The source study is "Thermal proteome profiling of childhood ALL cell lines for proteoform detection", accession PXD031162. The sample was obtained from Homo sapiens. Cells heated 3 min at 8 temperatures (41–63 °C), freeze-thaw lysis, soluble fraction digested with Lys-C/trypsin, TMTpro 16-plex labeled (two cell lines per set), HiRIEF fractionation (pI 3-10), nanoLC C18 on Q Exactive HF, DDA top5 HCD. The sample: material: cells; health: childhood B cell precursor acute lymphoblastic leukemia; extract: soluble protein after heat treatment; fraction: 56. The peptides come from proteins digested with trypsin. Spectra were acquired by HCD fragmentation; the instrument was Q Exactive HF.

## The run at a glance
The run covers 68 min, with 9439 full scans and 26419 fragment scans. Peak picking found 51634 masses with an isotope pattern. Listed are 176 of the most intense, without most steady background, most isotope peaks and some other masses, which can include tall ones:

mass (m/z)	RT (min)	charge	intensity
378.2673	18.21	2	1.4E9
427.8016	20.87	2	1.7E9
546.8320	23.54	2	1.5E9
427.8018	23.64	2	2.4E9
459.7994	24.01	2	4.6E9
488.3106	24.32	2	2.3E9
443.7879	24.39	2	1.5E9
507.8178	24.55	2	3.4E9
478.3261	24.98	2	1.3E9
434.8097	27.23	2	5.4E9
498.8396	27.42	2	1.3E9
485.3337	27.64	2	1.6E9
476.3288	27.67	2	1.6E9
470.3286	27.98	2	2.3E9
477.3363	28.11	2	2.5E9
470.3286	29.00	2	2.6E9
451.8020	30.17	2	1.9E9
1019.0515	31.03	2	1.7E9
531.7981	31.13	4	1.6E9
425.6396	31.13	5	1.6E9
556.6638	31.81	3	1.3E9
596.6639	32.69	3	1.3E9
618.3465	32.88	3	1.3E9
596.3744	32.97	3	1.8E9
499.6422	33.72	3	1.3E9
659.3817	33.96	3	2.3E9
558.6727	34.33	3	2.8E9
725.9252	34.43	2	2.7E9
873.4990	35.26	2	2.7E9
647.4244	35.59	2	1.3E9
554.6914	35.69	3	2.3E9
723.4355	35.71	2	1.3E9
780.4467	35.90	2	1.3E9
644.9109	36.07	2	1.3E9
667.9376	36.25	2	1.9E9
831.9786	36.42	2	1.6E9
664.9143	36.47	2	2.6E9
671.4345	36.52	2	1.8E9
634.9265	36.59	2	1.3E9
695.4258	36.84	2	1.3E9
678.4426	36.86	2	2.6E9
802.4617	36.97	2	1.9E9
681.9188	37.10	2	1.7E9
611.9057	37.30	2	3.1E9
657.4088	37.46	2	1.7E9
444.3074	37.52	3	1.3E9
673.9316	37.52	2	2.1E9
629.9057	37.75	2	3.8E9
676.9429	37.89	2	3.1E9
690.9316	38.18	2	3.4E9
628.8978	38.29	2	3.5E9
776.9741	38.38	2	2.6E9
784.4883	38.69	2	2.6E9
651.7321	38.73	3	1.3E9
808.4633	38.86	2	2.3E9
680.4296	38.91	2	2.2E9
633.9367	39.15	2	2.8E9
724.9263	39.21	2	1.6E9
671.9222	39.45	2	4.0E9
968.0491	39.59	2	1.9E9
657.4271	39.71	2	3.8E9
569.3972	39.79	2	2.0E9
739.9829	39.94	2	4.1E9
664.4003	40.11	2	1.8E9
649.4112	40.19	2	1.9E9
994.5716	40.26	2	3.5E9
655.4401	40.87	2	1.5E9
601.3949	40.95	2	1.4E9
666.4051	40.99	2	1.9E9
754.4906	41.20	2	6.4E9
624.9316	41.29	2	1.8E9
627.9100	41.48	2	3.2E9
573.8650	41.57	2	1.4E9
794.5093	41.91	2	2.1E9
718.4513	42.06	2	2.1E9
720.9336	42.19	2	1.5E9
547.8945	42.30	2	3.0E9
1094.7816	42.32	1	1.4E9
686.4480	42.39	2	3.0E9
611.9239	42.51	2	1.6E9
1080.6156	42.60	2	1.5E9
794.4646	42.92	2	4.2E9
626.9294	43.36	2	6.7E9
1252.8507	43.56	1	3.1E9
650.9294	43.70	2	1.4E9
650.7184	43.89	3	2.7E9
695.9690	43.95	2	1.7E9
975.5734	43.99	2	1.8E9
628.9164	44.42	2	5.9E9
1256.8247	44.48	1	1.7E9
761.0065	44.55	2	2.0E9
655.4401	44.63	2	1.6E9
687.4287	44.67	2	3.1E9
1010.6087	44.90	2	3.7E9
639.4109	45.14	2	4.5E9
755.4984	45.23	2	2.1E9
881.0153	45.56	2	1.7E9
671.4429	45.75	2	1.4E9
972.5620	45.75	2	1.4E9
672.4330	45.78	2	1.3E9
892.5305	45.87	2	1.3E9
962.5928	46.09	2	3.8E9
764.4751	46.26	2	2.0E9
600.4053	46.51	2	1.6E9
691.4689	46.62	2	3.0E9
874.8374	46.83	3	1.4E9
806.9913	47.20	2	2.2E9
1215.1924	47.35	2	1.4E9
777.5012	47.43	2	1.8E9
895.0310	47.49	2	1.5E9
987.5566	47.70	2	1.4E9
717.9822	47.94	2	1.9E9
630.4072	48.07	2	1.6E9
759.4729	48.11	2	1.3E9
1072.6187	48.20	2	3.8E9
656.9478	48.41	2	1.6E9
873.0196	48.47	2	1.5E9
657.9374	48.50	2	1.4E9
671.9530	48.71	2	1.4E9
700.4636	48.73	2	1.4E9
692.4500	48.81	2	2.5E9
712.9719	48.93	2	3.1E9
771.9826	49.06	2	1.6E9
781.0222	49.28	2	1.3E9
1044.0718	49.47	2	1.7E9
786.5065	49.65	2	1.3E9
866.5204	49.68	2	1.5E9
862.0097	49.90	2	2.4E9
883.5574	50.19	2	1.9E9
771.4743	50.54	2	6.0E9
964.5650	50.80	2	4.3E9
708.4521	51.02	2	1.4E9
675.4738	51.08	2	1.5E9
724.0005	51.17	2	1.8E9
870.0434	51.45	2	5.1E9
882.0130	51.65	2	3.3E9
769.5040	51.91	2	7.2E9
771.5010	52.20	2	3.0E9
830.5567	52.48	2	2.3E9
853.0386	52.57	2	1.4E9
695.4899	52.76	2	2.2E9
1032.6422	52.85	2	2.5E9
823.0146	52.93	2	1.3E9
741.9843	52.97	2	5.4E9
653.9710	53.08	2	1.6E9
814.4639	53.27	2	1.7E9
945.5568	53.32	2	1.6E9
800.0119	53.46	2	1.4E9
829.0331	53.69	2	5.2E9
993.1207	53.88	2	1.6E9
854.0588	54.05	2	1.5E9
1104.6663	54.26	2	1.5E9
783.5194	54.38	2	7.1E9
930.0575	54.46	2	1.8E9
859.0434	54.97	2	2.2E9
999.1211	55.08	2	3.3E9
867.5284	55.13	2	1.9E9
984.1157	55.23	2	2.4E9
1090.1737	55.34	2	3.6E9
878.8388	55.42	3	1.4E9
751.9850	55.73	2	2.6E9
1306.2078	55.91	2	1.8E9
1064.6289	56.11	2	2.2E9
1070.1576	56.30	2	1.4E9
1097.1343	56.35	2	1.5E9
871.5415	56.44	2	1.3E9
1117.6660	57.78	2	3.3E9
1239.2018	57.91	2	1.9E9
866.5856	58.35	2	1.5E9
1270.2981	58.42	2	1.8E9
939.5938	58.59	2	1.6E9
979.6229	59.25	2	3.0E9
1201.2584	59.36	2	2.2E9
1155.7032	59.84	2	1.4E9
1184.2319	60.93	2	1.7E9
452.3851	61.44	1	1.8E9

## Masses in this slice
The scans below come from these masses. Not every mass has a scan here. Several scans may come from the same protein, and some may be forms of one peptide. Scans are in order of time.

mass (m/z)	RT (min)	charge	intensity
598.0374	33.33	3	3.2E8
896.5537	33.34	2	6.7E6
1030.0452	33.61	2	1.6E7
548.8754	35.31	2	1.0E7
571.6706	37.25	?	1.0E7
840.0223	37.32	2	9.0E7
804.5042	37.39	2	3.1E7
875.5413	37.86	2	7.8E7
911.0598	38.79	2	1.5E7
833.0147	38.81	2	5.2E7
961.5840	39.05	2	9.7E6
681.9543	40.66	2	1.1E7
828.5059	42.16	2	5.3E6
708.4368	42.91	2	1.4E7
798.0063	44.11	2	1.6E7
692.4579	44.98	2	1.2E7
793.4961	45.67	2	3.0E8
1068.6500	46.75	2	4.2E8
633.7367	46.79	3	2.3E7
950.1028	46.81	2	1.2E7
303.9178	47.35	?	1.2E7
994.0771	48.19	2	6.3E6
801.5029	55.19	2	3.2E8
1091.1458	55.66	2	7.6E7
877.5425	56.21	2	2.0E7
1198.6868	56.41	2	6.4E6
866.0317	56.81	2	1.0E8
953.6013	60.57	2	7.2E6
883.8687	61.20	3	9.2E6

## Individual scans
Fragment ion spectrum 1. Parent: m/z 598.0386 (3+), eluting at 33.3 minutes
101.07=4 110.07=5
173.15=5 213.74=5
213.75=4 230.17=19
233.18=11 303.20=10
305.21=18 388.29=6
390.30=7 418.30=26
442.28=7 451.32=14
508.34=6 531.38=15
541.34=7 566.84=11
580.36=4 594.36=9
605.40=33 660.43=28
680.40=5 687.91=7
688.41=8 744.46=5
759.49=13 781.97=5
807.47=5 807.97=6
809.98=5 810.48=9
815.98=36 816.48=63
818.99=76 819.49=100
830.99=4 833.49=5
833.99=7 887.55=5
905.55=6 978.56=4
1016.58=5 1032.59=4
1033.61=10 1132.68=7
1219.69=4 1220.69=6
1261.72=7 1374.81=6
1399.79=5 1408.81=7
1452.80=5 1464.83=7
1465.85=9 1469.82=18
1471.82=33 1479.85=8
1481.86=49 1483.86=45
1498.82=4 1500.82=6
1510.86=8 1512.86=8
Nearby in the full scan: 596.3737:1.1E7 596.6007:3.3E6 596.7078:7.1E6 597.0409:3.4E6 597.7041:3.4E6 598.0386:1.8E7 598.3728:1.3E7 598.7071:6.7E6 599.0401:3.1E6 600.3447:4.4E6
Annotation:
101.07  immonium Q
303.20  y3^2
305.21  tag ion
390.30  a1
418.30  b1
451.32  y1
508.34  y2
531.38  b2
566.84  y8^2
594.36  b8^2
605.40  y3
660.43  b3
687.91  y10^2
688.41  y10^2 M+1
759.49  b4
887.55  b5
905.55  y6
1016.58  y7-17
1033.61  y7
1132.68  y8
1261.72  y9
1374.81  y10
Ranked matches:
- [TMTpro]-LLEVQGSRPGK[TMTpro] (confidence 99%)
From: Serine/threonine-protein phosphatase PP1-alpha catalytic subunit (PPP1CA, P62136)

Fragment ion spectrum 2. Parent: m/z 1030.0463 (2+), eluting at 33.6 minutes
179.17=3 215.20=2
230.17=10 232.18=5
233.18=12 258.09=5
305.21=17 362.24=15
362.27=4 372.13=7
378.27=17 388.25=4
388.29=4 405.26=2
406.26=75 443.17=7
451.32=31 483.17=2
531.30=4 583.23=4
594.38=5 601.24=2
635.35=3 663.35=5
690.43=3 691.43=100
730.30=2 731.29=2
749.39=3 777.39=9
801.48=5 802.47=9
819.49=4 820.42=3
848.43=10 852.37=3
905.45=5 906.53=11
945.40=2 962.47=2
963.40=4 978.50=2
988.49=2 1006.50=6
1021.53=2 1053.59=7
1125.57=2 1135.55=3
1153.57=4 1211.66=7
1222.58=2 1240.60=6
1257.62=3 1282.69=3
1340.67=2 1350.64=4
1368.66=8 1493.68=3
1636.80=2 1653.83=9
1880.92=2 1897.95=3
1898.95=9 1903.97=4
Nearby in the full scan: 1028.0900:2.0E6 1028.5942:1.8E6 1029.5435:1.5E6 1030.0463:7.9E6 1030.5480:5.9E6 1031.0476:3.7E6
Annotation:
258.09  int(PC[Carbamidomethyl])
305.21  tag ion
372.13  int(PC[Carbamidomethyl]N)
378.27  a1
406.26  b1
443.17  int(PC[Carbamidomethyl]NA)
451.32  y1
594.38  y2
601.24  int(PC[Carbamidomethyl]NAGT)
635.35  a3
663.35  b3
691.43  y3
749.39  a4
777.39  b4
801.48  y4-18
802.47  y4-17
819.49  y4
848.43  b5
905.45  b6
906.53  y5
978.50  a7
988.49  b7-18
1006.50  b7
1021.53  precursor-17^2
1053.59  y6
1125.57  a8
1135.55  b8-18
1153.57  b8
1211.66  y8
1222.58  b9-18
1240.60  b9
1282.69  y9
1340.67  a10
1350.64  b10-18
1368.66  b10
1636.80  y12-17
1653.83  y12
Ranked matches:
- [TMTpro]-TPC[Carbamidomethyl]NAGTFSQPE[Methyl]K[TMTpro] (confidence 90%)
From: Mitotic checkpoint protein BUB3 (BUB3, O43684)

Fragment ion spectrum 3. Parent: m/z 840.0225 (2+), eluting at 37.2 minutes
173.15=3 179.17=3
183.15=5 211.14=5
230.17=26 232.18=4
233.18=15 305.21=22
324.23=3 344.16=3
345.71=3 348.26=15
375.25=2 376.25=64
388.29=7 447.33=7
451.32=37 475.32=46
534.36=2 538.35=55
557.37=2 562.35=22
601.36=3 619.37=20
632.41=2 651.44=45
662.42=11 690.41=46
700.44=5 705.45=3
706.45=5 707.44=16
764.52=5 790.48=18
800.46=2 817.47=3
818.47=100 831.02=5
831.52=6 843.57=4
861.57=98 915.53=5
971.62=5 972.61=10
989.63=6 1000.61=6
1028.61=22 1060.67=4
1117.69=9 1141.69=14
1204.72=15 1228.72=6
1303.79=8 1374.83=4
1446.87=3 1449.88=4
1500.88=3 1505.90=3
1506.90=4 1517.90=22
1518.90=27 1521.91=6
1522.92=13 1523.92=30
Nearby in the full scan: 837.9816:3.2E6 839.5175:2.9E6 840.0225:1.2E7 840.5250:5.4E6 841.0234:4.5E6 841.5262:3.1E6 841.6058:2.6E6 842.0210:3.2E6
Annotation:
183.15  int(PI-28)
211.14  int(PI)
305.21  tag ion
324.23  int(PIL)
344.16  int(SGAQ)
348.26  a1
376.25  b1
447.33  a2
451.32  y1
475.32  b2
534.36  a3
538.35  y2
562.35  b3
601.36  b4-18
619.37  b4
651.44  y3
662.42  a5
690.41  b5
764.52  y4
790.48  a6
800.46  b6-18
818.47  b6
831.02  precursor-18^2
831.52  precursor-17^2
843.57  y5-18
861.57  y5
915.53  b7
971.62  y6-18
972.61  y6-17
989.63  y6
1000.61  a8
1028.61  b8
1060.67  y7
1117.69  y8
1141.69  b9
1204.72  y9
1228.72  b10
1303.79  y10
Ranked matches:
- [TMTpro]-AVSGAQPILSK[TMTpro] (confidence 99%)
From: Perilipin-3 (PLIN3, O60664)

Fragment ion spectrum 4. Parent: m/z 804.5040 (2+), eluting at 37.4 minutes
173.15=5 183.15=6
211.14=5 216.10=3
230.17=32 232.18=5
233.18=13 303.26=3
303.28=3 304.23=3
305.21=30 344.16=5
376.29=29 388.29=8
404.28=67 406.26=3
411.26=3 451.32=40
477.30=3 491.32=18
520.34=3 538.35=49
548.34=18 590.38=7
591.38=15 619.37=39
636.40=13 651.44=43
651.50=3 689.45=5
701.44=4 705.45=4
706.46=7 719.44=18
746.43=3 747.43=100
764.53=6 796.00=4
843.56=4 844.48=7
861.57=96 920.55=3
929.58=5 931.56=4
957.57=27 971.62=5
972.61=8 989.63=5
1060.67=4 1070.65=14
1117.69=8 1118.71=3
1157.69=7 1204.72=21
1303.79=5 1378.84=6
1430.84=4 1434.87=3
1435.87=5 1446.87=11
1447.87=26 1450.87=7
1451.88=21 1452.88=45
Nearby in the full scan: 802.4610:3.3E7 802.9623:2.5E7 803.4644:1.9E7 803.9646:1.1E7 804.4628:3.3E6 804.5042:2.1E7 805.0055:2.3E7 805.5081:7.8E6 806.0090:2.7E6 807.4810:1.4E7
Relative to scan 3, this peptide measures about 71.04 Da lighter. Recurring here: that scan's y2, y3, y4, y5, y6, y7, y8 and y9. Shifted by that mass: scan 3's b2 to 404.28 (b1 here), b3 to 491.32 (b2 here), b4 to 548.34 (b3 here), b5 to 619.37 (b4 here), b6 to 747.43 (b5 here).
Annotation:
183.15  int(PI-28)
211.14  int(PI)
216.10  int(SGA)
305.21  tag ion
344.16  int(SGAQ)
376.29  a1
404.28  b1
411.26  int(PILS)
451.32  y1
491.32  b2
520.34  a3
538.35  y2
548.34  b3
591.38  a4
619.37  b4
651.44  y3
719.44  a5
747.43  b5
764.53  y4
796.00  precursor-17^2
843.56  y5-18
844.48  b6
861.57  y5
929.58  a7
957.57  b7
971.62  y6-18
972.61  y6-17
989.63  y6
1060.67  y7
1070.65  b8
1117.69  y8
1157.69  b9
1204.72  y9
Ranked matches:
- [TMTpro]-VSGAQPILSK[TMTpro] (confidence 99%)
From: Perilipin-3 (PLIN3, O60664)

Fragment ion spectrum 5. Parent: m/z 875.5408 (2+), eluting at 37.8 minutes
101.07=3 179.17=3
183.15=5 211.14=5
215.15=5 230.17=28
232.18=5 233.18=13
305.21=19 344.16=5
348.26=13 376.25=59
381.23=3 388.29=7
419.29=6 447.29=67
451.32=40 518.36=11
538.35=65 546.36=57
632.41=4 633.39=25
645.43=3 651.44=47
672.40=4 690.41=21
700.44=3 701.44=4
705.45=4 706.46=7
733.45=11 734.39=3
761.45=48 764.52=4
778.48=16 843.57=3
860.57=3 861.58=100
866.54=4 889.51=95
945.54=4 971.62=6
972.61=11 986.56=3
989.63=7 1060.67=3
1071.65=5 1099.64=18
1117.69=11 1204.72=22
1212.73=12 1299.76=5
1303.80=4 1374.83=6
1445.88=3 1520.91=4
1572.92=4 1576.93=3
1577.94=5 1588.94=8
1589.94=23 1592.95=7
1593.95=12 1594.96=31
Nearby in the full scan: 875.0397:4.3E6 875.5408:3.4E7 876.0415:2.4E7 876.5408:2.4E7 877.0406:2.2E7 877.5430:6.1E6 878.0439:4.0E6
Compared with scan 3, this peptide measures about 71.04 Da heavier. The peaks in common include that scan's y3, y4, y5, y6, y7, y8, y9 and y10. Moved by the same mass: that scan's b2 to 546.36 (b3 here), b3 to 633.39 (b4 here), b4 to 690.41 (b5 here), b5 to 761.45 (b6 here), b6 to 889.51 (b7 here).
Annotation:
101.07  immonium Q
183.15  int(PI-28)
211.14  int(PI)
305.21  tag ion
344.16  int(SGAQ)
348.26  a1
376.25  b1
419.29  a2
447.29  b2
451.32  y1
518.36  a3
538.35  y2
546.36  b3
633.39  b4
651.44  y3
672.40  b5-18
690.41  b5
733.45  a6
761.45  b6
764.52  y4
843.57  y5-18
861.58  y5
866.54  precursor-18^2
889.51  b7
971.62  y6-18
972.61  y6-17
986.56  b8
989.63  y6
1060.67  y7
1071.65  a9
1099.64  b9
1117.69  y8
1204.72  y9
1212.73  b10
1299.76  b11
1303.80  y10
1374.83  y11
Ranked matches:
- [TMTpro]-AAVSGAQPILSK[TMTpro] (confidence 99%)
From: Perilipin-3 (PLIN3, O60664)

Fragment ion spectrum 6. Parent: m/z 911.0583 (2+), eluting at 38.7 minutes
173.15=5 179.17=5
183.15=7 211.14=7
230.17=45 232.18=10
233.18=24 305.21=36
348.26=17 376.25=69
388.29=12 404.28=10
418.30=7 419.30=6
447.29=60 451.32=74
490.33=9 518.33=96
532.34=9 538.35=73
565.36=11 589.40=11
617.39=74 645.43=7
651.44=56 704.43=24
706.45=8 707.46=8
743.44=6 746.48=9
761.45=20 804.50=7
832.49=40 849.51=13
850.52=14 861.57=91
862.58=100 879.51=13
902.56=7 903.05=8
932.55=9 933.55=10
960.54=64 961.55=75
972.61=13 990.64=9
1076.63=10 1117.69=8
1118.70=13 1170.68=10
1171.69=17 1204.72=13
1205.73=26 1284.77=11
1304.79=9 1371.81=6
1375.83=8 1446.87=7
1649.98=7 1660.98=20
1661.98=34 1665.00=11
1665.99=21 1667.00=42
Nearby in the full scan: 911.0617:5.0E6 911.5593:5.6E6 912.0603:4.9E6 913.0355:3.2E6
Against scan 5, the neutral mass is about 71.04 Da heavier. Shared peaks include scan 5's b1, b2, y1, y2, y3, y5, y8 and y9. Shifted by that mass: that scan's b3 to 617.39 (b4 here), b4 to 704.43 (b5 here), b5 to 761.45 (b6 here), b6 to 832.49 (b7 here), b7 to 960.54 (b8 here).
Annotation:
183.15  int(PI-28)
211.14  int(PI)
305.21  tag ion
348.26  a1
376.25  b1
419.30  a2
447.29  b2
451.32  y1
490.33  a3
518.33  b3
538.35  y2
589.40  a4
617.39  b4
651.44  y3
704.43  b5
743.44  b6-18
761.45  b6
832.49  b7
861.57  y5
862.58  y5 M+1
932.55  a8
933.55  a8 M+1
960.54  b8
961.55  b8 M+1
972.61  y6-17
1117.69  y8
1170.68  b10
1204.72  y9
Ranked matches:
- [TMTpro]-AAAVSGAQPILSK[TMTpro] (confidence 99%)
From: Perilipin-3 (PLIN3, O60664)

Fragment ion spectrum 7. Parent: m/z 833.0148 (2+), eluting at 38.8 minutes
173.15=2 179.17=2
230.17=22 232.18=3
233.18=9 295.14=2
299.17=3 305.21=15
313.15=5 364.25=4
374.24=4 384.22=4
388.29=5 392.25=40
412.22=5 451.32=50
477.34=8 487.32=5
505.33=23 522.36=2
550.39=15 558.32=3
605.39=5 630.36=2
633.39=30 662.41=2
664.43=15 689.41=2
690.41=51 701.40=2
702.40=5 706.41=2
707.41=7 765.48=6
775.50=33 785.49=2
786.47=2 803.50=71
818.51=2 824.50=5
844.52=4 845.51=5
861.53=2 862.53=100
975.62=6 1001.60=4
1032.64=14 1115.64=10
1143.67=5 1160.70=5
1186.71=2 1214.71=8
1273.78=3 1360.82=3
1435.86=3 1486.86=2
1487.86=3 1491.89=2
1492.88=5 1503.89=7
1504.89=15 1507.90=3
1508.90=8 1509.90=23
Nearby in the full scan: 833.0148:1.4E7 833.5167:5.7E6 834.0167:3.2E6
Annotation:
295.14  int(PTN-18)
299.17  int(IQG)
305.21  tag ion
313.15  int(PTN)
364.25  a1
392.25  b1
412.22  int(PTNV)
451.32  y1
477.34  a2
487.32  b2-18
505.33  b2
550.39  y2
605.39  a3
633.39  b3
662.41  a4
664.43  y3
690.41  b4
765.48  y4
775.50  a5
785.49  b5-18
786.47  b5-17
803.50  b5
824.50  precursor-17^2
844.52  y5-18
845.51  y5-17
862.53  y5
975.62  y6
1001.60  b7
1032.64  y7
1115.64  b8
1143.67  y8-17
1160.70  y8
1186.71  a9
1214.71  b9
1273.78  y9
Ranked matches:
- [TMTpro]-SIQGLPTNVK[TMTpro] (confidence 99%)
From: Perilipin-3 (PLIN3, O60664)

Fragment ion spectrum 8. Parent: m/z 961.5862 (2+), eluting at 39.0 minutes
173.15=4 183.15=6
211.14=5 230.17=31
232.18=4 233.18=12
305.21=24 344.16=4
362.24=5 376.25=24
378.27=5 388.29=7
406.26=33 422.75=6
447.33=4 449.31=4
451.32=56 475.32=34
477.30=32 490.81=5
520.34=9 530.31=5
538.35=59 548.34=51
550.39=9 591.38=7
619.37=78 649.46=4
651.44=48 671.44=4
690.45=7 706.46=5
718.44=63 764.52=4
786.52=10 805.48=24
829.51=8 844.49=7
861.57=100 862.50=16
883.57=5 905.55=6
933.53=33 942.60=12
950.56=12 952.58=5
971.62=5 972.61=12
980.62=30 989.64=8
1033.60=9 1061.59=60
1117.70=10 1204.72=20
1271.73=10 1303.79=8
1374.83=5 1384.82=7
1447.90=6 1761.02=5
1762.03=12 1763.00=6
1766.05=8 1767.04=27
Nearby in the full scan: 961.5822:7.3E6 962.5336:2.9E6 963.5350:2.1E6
Compared with scan 6, the neutral mass is about 101.06 Da heavier. The peaks in common include scan 6's y1, y2, y3, y5, y8 and y9. Moved by the same mass: that scan's b1 to 477.30 (b2 here), b2 to 548.34 (b3 here), b3 to 619.37 (b4 here), b4 to 718.44 (b5 here), b5 to 805.48 (b6 here).
Annotation:
183.15  int(PI-28)
211.14  int(PI)
305.21  tag ion
344.16  int(SGAQ)
378.27  a1
406.26  b1
449.31  a2
451.32  y1
477.30  b2
520.34  a3
538.35  y2
548.34  b3
591.38  a4
619.37  b4
651.44  y3
690.45  a5
718.44  b5
764.52  y4
805.48  b6
844.49  b7-18
861.57  y5
862.50  b7
933.53  b8
952.58  precursor-18^2
971.62  y6-18
972.61  y6-17
989.64  y6
1033.60  a9
1061.59  b9
1117.70  y8
1204.72  y9
1271.73  b11
1303.79  y10
1374.83  y11
1384.82  b12
Ranked matches:
- [TMTpro]-TAAAVSGAQPILSK[TMTpro] (confidence 99%)
From: Perilipin-3 (PLIN3, O60664)

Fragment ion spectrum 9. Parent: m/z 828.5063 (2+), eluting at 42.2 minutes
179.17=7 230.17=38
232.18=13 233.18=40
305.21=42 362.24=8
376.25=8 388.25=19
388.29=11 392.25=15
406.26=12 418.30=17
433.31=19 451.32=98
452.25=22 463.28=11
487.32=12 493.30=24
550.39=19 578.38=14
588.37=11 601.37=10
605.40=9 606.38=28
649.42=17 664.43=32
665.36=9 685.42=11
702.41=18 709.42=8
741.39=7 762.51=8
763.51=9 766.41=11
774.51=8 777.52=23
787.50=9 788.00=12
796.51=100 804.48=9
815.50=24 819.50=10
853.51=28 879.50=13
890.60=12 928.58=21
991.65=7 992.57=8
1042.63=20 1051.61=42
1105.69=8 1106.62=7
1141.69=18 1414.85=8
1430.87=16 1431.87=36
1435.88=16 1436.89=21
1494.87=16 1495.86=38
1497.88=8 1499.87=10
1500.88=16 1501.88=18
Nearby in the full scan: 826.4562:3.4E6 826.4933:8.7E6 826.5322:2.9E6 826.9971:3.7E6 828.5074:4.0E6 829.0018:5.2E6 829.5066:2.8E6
Annotation:
305.21  tag ion
433.31  y1-18
451.32  y1
452.25  b1
487.32  y6-18^2
550.39  y2
601.37  b3-64
664.43  y3
665.36  b3
702.41  b4-64
766.41  b4
777.52  y4
796.51  precursor-64^2
815.50  b5-64
819.50  precursor-18^2
879.50  b5
890.60  y5
928.58  b6-64
991.65  y6
992.57  b6
1042.63  b7-64
1105.69  y7
1106.62  b7
1141.69  b8-64
Ranked matches:
- [TMTpro]-M[Oxidation]VNTLLNVK[TMTpro] (confidence 99%)
From: D-aminoacyl-tRNA deacylase 2 (DTD2, Q96FN9)

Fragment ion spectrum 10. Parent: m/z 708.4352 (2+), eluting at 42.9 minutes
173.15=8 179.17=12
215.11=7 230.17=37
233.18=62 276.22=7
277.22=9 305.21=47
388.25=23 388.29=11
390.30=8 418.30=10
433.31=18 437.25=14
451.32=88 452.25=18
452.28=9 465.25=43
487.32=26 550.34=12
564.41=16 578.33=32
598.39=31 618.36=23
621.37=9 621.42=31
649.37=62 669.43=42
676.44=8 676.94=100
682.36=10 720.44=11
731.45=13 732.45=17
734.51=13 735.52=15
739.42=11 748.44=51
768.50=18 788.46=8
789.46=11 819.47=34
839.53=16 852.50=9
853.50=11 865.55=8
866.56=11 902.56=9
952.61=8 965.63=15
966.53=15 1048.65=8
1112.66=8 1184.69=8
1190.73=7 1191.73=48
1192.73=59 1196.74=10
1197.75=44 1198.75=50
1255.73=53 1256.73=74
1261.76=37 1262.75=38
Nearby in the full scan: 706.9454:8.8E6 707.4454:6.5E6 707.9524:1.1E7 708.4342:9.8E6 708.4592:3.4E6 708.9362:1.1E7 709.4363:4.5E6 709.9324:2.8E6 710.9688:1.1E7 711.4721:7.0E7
Annotation:
305.21  tag ion
433.31  y1-18
451.32  y1
452.25  b1
487.32  b2-64
564.41  y2
618.36  b3-64
621.42  y3
676.44  precursor-64^2
682.36  b3
731.45  b4-64
734.51  y4
788.46  b5-64
865.55  y5
Ranked matches:
- [TMTpro]-M[Oxidation]VMLGLK[TMTpro] (confidence 90%)
From: Valine--tRNA ligase (VARS1, P26640)

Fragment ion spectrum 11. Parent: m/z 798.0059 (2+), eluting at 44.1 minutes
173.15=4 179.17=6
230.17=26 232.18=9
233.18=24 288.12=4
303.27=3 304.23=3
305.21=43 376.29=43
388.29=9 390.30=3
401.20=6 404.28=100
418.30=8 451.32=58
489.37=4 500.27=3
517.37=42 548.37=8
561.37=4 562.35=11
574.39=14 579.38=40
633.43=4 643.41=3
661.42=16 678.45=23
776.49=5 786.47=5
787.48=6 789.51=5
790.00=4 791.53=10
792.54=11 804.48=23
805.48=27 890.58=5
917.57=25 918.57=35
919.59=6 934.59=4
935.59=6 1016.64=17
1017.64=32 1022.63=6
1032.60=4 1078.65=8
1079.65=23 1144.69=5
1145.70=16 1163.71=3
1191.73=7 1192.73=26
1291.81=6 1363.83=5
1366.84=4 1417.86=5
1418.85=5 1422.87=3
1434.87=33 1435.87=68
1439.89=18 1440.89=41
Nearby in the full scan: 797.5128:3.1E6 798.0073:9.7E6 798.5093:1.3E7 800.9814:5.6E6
Annotation:
288.12  int(GSE[Methyl])
305.21  tag ion
376.29  a1
401.20  int(IGSE[Methyl])
404.28  b1
451.32  y1
489.37  a2
517.37  b2
561.37  y2-18
562.35  y2-17
574.39  b3
579.38  y2
633.43  a4
643.41  b4-18
661.42  b4
678.45  y3
776.49  a5
786.47  b5-18
791.53  y4
804.48  b5
917.57  b6
934.59  y5
1016.64  b7
1078.65  y7
1144.69  b8
1191.73  y8
Ranked matches:
- [TMTpro]-VIGSE[Methyl]LVQK[TMTpro] (confidence 90%)
From: 26S proteasome regulatory subunit 7 (PSMC2, P35998)

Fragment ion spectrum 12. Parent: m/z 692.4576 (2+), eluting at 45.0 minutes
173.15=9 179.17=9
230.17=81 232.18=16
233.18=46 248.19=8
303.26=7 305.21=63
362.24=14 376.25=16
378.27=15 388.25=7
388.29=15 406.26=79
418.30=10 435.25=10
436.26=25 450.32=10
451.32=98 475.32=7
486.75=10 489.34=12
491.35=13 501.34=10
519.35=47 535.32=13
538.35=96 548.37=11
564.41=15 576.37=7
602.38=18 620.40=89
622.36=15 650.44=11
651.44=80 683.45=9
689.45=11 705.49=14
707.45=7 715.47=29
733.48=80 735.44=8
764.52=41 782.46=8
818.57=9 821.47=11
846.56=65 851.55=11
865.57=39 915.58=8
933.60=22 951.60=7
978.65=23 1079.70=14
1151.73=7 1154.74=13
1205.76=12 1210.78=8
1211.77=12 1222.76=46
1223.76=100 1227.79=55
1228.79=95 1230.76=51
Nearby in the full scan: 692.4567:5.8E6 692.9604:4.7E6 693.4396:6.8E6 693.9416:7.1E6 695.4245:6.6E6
Annotation:
305.21  tag ion
378.27  a1
406.26  b1
451.32  y1
491.35  a2
501.34  b2-18
519.35  b2
538.35  y2
602.38  b3-18
620.40  b3
651.44  y3
683.45  precursor-18^2
705.49  a4
715.47  b4-18
733.48  b4
764.52  y4
818.57  a5
846.56  b5
865.57  y5
915.58  b6-18
933.60  b6
978.65  y6
Ranked matches:
- [TMTpro]-TLTLISK[TMTpro] (confidence 65%)
- [TMTpro]-TLTLLSK[TMTpro] (confidence 30%)
I/L variants: identical fragment masses.
From: Ras GTPase-activating protein 2 (RASA2, Q15283) (or a close relative)

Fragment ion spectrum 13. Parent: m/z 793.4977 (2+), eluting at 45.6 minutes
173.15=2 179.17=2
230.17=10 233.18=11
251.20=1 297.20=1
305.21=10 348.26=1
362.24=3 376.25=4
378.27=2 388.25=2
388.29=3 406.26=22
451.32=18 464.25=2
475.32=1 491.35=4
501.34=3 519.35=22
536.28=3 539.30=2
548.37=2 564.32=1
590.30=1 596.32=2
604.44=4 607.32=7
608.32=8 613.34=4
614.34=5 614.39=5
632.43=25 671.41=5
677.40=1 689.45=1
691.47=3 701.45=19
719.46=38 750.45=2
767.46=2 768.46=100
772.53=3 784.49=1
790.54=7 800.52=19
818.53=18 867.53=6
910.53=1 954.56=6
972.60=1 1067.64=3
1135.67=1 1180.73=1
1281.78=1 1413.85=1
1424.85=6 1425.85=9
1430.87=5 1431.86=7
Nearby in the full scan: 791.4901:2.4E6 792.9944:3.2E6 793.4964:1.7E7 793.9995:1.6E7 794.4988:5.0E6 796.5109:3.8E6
Annotation:
305.21  tag ion
378.27  a1
406.26  b1
451.32  y1
491.35  a2
501.34  b2-18
519.35  b2
604.44  a3
614.39  y2
632.43  b3
671.41  y3
691.47  a4
701.45  b4-18
719.46  b4
750.45  y4-18
768.46  y4
784.49  precursor-18^2
790.54  a5
800.52  b5-18
818.53  b5
867.53  y5
954.56  y6
972.60  b7
1067.64  y7
1135.67  b8
1180.73  y8
Ranked matches:
- [TMTpro]-TLLSVPGYK[TMTpro] (confidence 99%)
From: Valine--tRNA ligase (VARS1, P26640)

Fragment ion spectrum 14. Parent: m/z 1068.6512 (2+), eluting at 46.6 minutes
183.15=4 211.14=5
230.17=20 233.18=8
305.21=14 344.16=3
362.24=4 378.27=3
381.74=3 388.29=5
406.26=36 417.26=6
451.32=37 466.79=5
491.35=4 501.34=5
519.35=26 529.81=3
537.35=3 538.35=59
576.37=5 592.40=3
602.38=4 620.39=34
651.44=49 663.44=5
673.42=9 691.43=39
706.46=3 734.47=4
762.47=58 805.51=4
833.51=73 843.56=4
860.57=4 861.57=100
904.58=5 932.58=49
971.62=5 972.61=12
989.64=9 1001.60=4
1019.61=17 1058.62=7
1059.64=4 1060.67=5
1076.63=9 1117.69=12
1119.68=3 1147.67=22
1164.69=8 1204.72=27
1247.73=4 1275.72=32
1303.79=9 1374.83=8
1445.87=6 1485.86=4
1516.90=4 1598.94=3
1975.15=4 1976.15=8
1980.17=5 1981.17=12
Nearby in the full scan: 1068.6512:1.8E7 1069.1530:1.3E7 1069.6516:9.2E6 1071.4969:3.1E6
Against scan 8, this peptide measures about 214.13 Da heavier. The peaks in common include that scan's y2, y3, y5, y6, y8, y9, y10 and y11. Shifted by that mass: that scan's b2 to 691.43 (b4 here), b3 to 762.47 (b5 here), b4 to 833.51 (b6 here), b5 to 932.58 (b7 here), b6 to 1019.61 (b8 here).
Annotation:
183.15  int(PI-28)
211.14  int(PI)
305.21  tag ion
344.16  int(SGAQ)
378.27  a1
406.26  b1
451.32  y1
491.35  a2
501.34  b2-18
519.35  b2
538.35  y2
592.40  a3
602.38  b3-18
620.39  b3
651.44  y3
663.44  a4
673.42  b4-18
691.43  b4
734.47  a5
762.47  b5
805.51  a6
833.51  b6
843.56  y5-18
861.57  y5
904.58  a7
932.58  b7
971.62  y6-18
972.61  y6-17
989.64  y6
1001.60  b8-18
1019.61  b8
1058.62  b9-18
1059.64  precursor-18^2
1060.67  y7
1076.63  b9
1117.69  y8
1119.68  a10
1147.67  b10
1204.72  y9
1247.73  a11
1275.72  b11
1303.79  y10
1374.83  y11
1445.87  y12
1485.86  b13
1516.90  y13
1598.94  b14
Ranked matches:
- [TMTpro]-TLTAAAVSGAQPILSK[TMTpro] (confidence 99%)
From: Perilipin-3 (PLIN3, O60664)

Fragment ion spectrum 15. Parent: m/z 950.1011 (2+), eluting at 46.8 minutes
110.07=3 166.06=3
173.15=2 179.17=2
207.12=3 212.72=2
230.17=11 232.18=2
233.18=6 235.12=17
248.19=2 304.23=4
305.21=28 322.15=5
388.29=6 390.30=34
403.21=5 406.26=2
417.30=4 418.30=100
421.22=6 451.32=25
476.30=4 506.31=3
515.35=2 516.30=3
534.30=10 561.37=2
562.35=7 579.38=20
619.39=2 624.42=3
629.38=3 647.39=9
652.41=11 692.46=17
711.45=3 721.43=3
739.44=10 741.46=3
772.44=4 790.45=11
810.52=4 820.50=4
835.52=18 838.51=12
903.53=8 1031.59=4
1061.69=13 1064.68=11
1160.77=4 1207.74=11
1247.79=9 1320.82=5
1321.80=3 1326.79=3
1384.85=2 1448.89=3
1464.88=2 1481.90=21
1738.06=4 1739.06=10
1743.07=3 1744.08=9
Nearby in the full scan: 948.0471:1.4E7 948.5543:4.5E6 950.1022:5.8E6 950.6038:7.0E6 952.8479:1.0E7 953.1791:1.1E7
Annotation:
110.07  immonium H
207.12  int(PH-28)
235.12  int(PH)
305.21  tag ion
322.15  int(PHS)
390.30  a1
418.30  b1
421.22  int(PHSV)
451.32  y1
476.30  b6^2
515.35  b2
534.30  int(PHSVL)
561.37  y2-18
562.35  y2-17
579.38  y2
624.42  a3
647.39  int(PHSVLL)
652.41  b3
692.46  y3
711.45  a4
721.43  b4-18
739.44  b4
741.46  y10^2
810.52  a5
820.50  b5-18
835.52  y4
838.51  b5
1061.69  y6
1064.68  b7
1160.77  y7
1207.74  b8
1247.79  y8
1320.82  b9
1384.85  y9
1448.89  b10
1464.88  y10-17
1481.90  y10
Ranked matches:
- [TMTpro]-LPHSVLLE[Methyl]IQK[TMTpro] (confidence 90%)
From: Phosphoserine aminotransferase (PSAT1, Q9Y617)

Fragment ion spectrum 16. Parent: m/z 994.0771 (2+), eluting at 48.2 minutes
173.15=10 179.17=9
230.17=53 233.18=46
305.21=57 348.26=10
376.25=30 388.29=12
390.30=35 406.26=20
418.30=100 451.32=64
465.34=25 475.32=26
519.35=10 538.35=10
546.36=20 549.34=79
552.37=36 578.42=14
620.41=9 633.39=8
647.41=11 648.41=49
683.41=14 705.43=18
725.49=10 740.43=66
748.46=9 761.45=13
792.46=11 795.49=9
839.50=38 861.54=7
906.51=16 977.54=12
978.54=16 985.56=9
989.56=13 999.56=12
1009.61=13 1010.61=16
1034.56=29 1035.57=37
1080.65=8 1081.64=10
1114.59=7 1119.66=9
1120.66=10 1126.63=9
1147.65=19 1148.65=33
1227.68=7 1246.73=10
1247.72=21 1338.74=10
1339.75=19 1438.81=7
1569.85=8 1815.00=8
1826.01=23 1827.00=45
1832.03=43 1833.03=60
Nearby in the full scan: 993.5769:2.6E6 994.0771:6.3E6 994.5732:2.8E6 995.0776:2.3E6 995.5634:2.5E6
Annotation:
305.21  tag ion
406.26  b1
451.32  y1
519.35  b2
538.35  y2
647.41  b3
648.41  b3 M+1
748.46  b4
795.49  y5
861.54  b5
1339.75  y10
Ranked matches:
- [TMTpro]-TIQTLGSWGSLSK[TMTpro] via the M+1 peak (confidence 75%)
- other (confidence 25%)
From: Ras GTPase-activating protein 2 (RASA2, Q15283), if the peptide is right

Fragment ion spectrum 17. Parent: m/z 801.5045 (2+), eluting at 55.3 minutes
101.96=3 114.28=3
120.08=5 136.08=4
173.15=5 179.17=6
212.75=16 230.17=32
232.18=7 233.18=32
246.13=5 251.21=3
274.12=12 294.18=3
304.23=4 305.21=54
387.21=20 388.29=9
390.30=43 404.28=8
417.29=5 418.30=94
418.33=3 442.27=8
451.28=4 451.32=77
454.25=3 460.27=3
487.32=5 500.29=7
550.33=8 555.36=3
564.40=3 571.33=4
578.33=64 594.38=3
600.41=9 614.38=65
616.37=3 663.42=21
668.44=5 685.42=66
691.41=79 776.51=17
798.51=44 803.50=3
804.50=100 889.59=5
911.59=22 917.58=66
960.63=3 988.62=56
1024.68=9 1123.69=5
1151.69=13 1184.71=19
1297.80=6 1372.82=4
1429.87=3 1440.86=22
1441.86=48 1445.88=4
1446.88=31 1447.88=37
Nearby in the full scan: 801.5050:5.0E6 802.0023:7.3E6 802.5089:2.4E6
Annotation:
136.08  immonium Y
246.13  int(C[Carbamidomethyl]L-28)
274.12  int(C[Carbamidomethyl]L)
305.21  tag ion
387.21  int(C[Carbamidomethyl]LL)
390.30  a1
418.30  b1
451.32  y1
500.29  int(C[Carbamidomethyl]LLL)
550.33  a2
578.33  b2
614.38  y2
663.42  a3
685.42  y3
691.41  b3
776.51  a4
798.51  y4
804.50  b4
889.59  a5
911.59  y5
917.58  b5
960.63  a6
988.62  b6
1024.68  y6
1123.69  a7
1151.69  b7
1184.71  y7
Ranked matches:
- [TMTpro]-IC[Carbamidomethyl]LLLAYK[TMTpro] (confidence 99%)
From: Serine/threonine-protein phosphatase PP1-alpha catalytic subunit (PPP1CA, P62136) (or a close relative)

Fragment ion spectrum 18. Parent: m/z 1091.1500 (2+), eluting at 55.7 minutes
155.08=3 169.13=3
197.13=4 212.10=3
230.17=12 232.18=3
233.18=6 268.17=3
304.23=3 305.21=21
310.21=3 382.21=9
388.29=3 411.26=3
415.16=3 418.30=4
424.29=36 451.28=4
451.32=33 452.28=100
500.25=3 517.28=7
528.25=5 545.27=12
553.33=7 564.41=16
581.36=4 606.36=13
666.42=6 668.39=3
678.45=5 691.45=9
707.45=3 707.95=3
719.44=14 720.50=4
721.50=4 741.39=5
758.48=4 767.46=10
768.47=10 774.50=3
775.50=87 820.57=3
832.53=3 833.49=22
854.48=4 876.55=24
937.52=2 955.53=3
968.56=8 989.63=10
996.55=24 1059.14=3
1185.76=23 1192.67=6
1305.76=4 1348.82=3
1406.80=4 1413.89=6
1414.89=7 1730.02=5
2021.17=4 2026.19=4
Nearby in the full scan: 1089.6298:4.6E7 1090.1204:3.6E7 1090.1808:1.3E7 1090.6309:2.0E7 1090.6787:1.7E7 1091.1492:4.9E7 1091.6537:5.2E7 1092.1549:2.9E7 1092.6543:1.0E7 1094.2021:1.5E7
Annotation:
155.08  int(PG)
169.13  int(PV-28)
197.13  int(PV)
212.10  int(PN)
268.17  int(PGI)
305.21  tag ion
310.21  int(PVL)
382.21  int(PGIN)
411.26  int(PVLT)
424.29  a1
451.32  y1
452.28  b1
545.27  int(PGINY)
564.41  y2
606.36  b3
678.45  y3
691.45  a4
719.44  b4
758.48  y4-17
775.50  y4
833.49  b5
876.55  y5
968.56  a6
989.63  y6
996.55  b6
1185.76  y8
1192.67  b8
1305.76  b9
1348.82  y9
1406.80  b10
1730.02  y13
Ranked matches:
- [TMTpro]-FPGINYPVLTPNLK[TMTpro] (confidence 99%)
From: Hydroxymethylglutaryl-CoA lyase, mitochondrial (HMGCL, P35914)

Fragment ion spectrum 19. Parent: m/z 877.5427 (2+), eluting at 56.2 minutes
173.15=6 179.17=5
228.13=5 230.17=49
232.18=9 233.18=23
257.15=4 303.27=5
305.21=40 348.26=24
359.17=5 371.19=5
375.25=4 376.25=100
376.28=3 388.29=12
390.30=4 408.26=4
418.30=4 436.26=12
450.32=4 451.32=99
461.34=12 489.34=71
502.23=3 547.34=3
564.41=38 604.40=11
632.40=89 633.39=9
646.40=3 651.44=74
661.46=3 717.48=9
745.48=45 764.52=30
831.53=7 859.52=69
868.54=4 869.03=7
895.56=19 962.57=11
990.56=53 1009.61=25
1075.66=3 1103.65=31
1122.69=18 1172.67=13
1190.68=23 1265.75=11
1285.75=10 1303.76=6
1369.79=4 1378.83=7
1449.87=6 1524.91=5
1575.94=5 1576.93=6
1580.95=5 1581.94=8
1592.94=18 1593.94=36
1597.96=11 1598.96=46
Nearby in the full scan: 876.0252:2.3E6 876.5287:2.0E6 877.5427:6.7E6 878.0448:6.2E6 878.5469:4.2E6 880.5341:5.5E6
Annotation:
228.13  int(LN)
257.15  int(LE[Methyl])
305.21  tag ion
348.26  a1
359.17  int(LNM)
371.19  int(E[Methyl]LN)
376.25  b1
451.32  y1
461.34  a2
489.34  b2
502.23  int(E[Methyl]LNM)
564.41  y2
604.40  a3
632.40  b3
651.44  y3
717.48  a4
745.48  b4
764.52  y4
831.53  a5
859.52  b5
868.54  precursor-18^2
869.03  precursor-17^2
895.56  y5
962.57  a6
990.56  b6
1009.61  y6
1075.66  a7
1103.65  b7
1122.69  y7
1172.67  b8-18
1190.68  b8
1265.75  y8
1285.75  b9-18
1303.76  b9
1378.83  y9
Ranked matches:
- [TMTpro]-ALE[Methyl]LNMLSLK[TMTpro] (confidence 90%)
From: Phosphoserine aminotransferase (PSAT1, Q9Y617)

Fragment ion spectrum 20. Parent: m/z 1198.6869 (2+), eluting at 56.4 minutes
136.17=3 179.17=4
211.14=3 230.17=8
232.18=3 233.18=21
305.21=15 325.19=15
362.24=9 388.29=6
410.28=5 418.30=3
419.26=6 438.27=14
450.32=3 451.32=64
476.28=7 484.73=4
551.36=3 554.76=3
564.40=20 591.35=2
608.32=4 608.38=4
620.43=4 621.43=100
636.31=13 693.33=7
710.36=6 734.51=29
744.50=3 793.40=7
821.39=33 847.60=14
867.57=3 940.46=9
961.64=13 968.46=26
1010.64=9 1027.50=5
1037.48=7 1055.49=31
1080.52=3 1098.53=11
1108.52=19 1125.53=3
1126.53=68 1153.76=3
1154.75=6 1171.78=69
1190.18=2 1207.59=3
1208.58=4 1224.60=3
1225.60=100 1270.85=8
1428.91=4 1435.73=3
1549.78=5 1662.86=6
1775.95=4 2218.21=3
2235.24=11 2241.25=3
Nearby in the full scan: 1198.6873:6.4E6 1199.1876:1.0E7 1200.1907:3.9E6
Annotation:
211.14  int(PL)
305.21  tag ion
325.19  int(PLN)
362.24  b1
419.26  b2
438.27  int(PLNL)
451.32  y1
476.28  b3
551.36  int(PLNLI)
564.40  y2
608.32  a4
608.38  int(PLNLIG)
621.43  y3
636.31  b4
693.33  b5
734.51  y4
793.40  a6
821.39  b6
847.60  y5
940.46  a7
961.64  y6
968.46  b7
1027.50  a8
1037.48  b8-18
1055.49  b8
1098.53  a9
1108.52  b9-18
1126.53  b9
1154.75  y8-17
1171.78  y8
1190.18  precursor-17^2
1207.59  b10-18
1208.58  b10-18 M+1
1225.60  b10
1270.85  y9
1428.91  y11
1435.73  b12
1549.78  b13
1662.86  b14
1775.95  b15
Ranked matches:
- [TMTpro]-GGGC[Carbamidomethyl]GQFSAVPLNLIGLK[TMTpro] (confidence 99%)
From: Phosphoserine aminotransferase (PSAT1, Q9Y617)

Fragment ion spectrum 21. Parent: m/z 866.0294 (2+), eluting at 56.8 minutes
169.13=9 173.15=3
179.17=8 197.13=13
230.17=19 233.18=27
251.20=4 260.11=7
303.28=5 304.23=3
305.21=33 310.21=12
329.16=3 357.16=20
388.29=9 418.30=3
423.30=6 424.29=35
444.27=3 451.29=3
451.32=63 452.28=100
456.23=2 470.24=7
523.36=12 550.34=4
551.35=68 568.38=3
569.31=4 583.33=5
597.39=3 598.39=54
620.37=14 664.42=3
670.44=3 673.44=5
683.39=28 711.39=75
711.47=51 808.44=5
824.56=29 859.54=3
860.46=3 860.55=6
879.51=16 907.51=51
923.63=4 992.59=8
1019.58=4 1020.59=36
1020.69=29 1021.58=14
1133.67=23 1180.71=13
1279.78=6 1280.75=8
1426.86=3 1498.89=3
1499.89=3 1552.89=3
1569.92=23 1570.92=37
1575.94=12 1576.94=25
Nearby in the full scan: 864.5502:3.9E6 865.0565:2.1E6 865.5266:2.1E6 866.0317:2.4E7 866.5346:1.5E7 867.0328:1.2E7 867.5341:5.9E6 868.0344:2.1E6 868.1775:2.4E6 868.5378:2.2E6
Annotation:
169.13  int(PV-28)
197.13  int(PV)
260.11  int(VC[Carbamidomethyl])
305.21  tag ion
310.21  int(PVI)
357.16  int(VC[Carbamidomethyl]P)
423.30  int(PVIL)
424.29  a1
451.32  y1
452.28  b1
456.23  int(VC[Carbamidomethyl]PV)
470.24  int(C[Carbamidomethyl]PVI)
523.36  a2
551.35  b2
598.39  y2
683.39  a3
711.39  b3
711.47  y3
808.44  b4
824.56  y4
879.51  a5
907.51  b5
923.63  y5
992.59  a6
1020.59  b6
1020.69  y6
1133.67  b7
1180.71  y7
1279.78  y8
1280.75  b8
Ranked matches:
- [TMTpro]-FVC[Carbamidomethyl]PVILFK[TMTpro] (confidence 99%)
From: Phosphatidylinositol-3,5-bisphosphate 3-phosphatase MTMR14 (MTMR14, Q8NCE2)

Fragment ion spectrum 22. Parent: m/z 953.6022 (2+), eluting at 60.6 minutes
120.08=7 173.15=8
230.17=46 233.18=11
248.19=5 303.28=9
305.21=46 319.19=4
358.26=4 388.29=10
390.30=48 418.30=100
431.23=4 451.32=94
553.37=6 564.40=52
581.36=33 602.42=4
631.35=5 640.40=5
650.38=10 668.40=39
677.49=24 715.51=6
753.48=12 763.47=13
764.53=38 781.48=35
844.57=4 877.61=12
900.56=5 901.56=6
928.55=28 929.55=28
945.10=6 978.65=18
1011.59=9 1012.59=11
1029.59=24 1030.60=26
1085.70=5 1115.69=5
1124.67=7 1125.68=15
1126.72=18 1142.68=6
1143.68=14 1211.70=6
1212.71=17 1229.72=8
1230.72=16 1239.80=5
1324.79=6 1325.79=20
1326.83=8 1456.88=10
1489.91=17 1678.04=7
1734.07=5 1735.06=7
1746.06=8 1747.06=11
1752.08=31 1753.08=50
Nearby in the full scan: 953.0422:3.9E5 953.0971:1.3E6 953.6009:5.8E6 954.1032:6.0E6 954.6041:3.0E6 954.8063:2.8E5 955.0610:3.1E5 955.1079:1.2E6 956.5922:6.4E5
Annotation:
120.08  immonium F
305.21  tag ion
390.30  a1
418.30  b1
451.32  y1
553.37  a2
564.40  y2
581.36  b2
640.40  a3
650.38  b3-18
668.40  b3
677.49  y3
753.48  a4
763.47  b4-18
764.53  y4
781.48  b4
877.61  y5
928.55  b5
929.55  b5 M+1
978.65  y6
1011.59  b6-18
1012.59  b6-18 M+1
1029.59  b6
1030.60  b6 M+1
1124.67  b7-18
1142.68  b7
1211.70  b8-18
1229.72  b8
1324.79  b9-18
Ranked matches:
- [TMTpro]-IYSLFTLSLLK[TMTpro] (confidence 99%)
From: Ras GTPase-activating protein 2 (RASA2, Q15283)

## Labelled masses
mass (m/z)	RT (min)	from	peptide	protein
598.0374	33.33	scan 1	[TMTpro]-LLEVQGSRPGK[TMTpro]	PPP1CA
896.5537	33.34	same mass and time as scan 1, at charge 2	[TMTpro]-LLEVQGSRPGK[TMTpro]	PPP1CA
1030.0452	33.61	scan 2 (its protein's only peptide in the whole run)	[TMTpro]-TPC[Carbamidomethyl]NAGTFSQPE[Methyl]K[TMTpro]	BUB3 (rests on one peptide)
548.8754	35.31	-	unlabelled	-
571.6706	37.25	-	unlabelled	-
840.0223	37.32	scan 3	[TMTpro]-AVSGAQPILSK[TMTpro]	PLIN3
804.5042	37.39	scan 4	[TMTpro]-VSGAQPILSK[TMTpro]	PLIN3
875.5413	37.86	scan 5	[TMTpro]-AAVSGAQPILSK[TMTpro]	PLIN3
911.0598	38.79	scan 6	[TMTpro]-AAAVSGAQPILSK[TMTpro]	PLIN3
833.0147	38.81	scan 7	[TMTpro]-SIQGLPTNVK[TMTpro]	PLIN3
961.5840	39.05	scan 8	[TMTpro]-TAAAVSGAQPILSK[TMTpro]	PLIN3
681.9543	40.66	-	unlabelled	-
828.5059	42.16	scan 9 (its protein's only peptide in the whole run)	[TMTpro]-M[Oxidation]VNTLLNVK[TMTpro]	DTD2 (rests on one peptide)
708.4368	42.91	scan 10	[TMTpro]-M[Oxidation]VMLGLK[TMTpro]	VARS1
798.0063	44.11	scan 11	[TMTpro]-VIGSE[Methyl]LVQK[TMTpro]	PSMC2
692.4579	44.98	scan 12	[TMTpro]-TLTLISK[TMTpro] (I or L uncertain)	RASA2 (or a close relative)
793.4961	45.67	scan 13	[TMTpro]-TLLSVPGYK[TMTpro]	VARS1
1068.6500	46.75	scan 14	[TMTpro]-TLTAAAVSGAQPILSK[TMTpro]	PLIN3
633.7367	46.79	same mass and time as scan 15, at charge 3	[TMTpro]-LPHSVLLE[Methyl]IQK[TMTpro]	PSAT1
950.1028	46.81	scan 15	[TMTpro]-LPHSVLLE[Methyl]IQK[TMTpro]	PSAT1
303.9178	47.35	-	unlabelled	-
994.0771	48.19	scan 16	[TMTpro]-TIQTLGSWGSLSK[TMTpro] via the M+1 peak (uncertain)	RASA2, if the peptide is right
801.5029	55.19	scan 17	[TMTpro]-IC[Carbamidomethyl]LLLAYK[TMTpro]	PPP1CA (or a close relative)
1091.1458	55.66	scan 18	[TMTpro]-FPGINYPVLTPNLK[TMTpro]	HMGCL
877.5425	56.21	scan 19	[TMTpro]-ALE[Methyl]LNMLSLK[TMTpro]	PSAT1
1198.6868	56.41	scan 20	[TMTpro]-GGGC[Carbamidomethyl]GQFSAVPLNLIGLK[TMTpro]	PSAT1
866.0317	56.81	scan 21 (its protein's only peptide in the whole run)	[TMTpro]-FVC[Carbamidomethyl]PVILFK[TMTpro]	MTMR14 (rests on one peptide)
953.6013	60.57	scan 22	[TMTpro]-IYSLFTLSLLK[TMTpro]	RASA2
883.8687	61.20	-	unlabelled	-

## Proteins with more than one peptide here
- Scans 1 and 17: 2 peptides of Serine/threonine-protein phosphatase PP1-alpha catalytic subunit (PPP1CA, P62136). These scans cover residues 16-26 and 104-111 of its 330 residues. 1 of the peptides could also come from a close relative.
- Scans 3, 4, 5, 6, 7, 8 and 14: 7 peptides of Perilipin-3 (PLIN3, O60664). These scans cover residues 69-84 and 347-356 of its 434 residues.
- Scans 10 and 13: 2 peptides of Valine--tRNA ligase (VARS1, P26640). These scans cover residues 499-507 and 833-839 of its 1264 residues.
- Scans 12 and 22: 2 peptides of Ras GTPase-activating protein 2 (RASA2, Q15283). These scans cover residues 537-543 and 762-772 of its 850 residues. 1 of the peptides could also come from a close relative. Scan 16 may belong here too.
- Scans 15, 19 and 20: 3 peptides of Phosphoserine aminotransferase (PSAT1, Q9Y617). These scans cover residues 17-27, 77-94 and 324-333 of its 370 residues.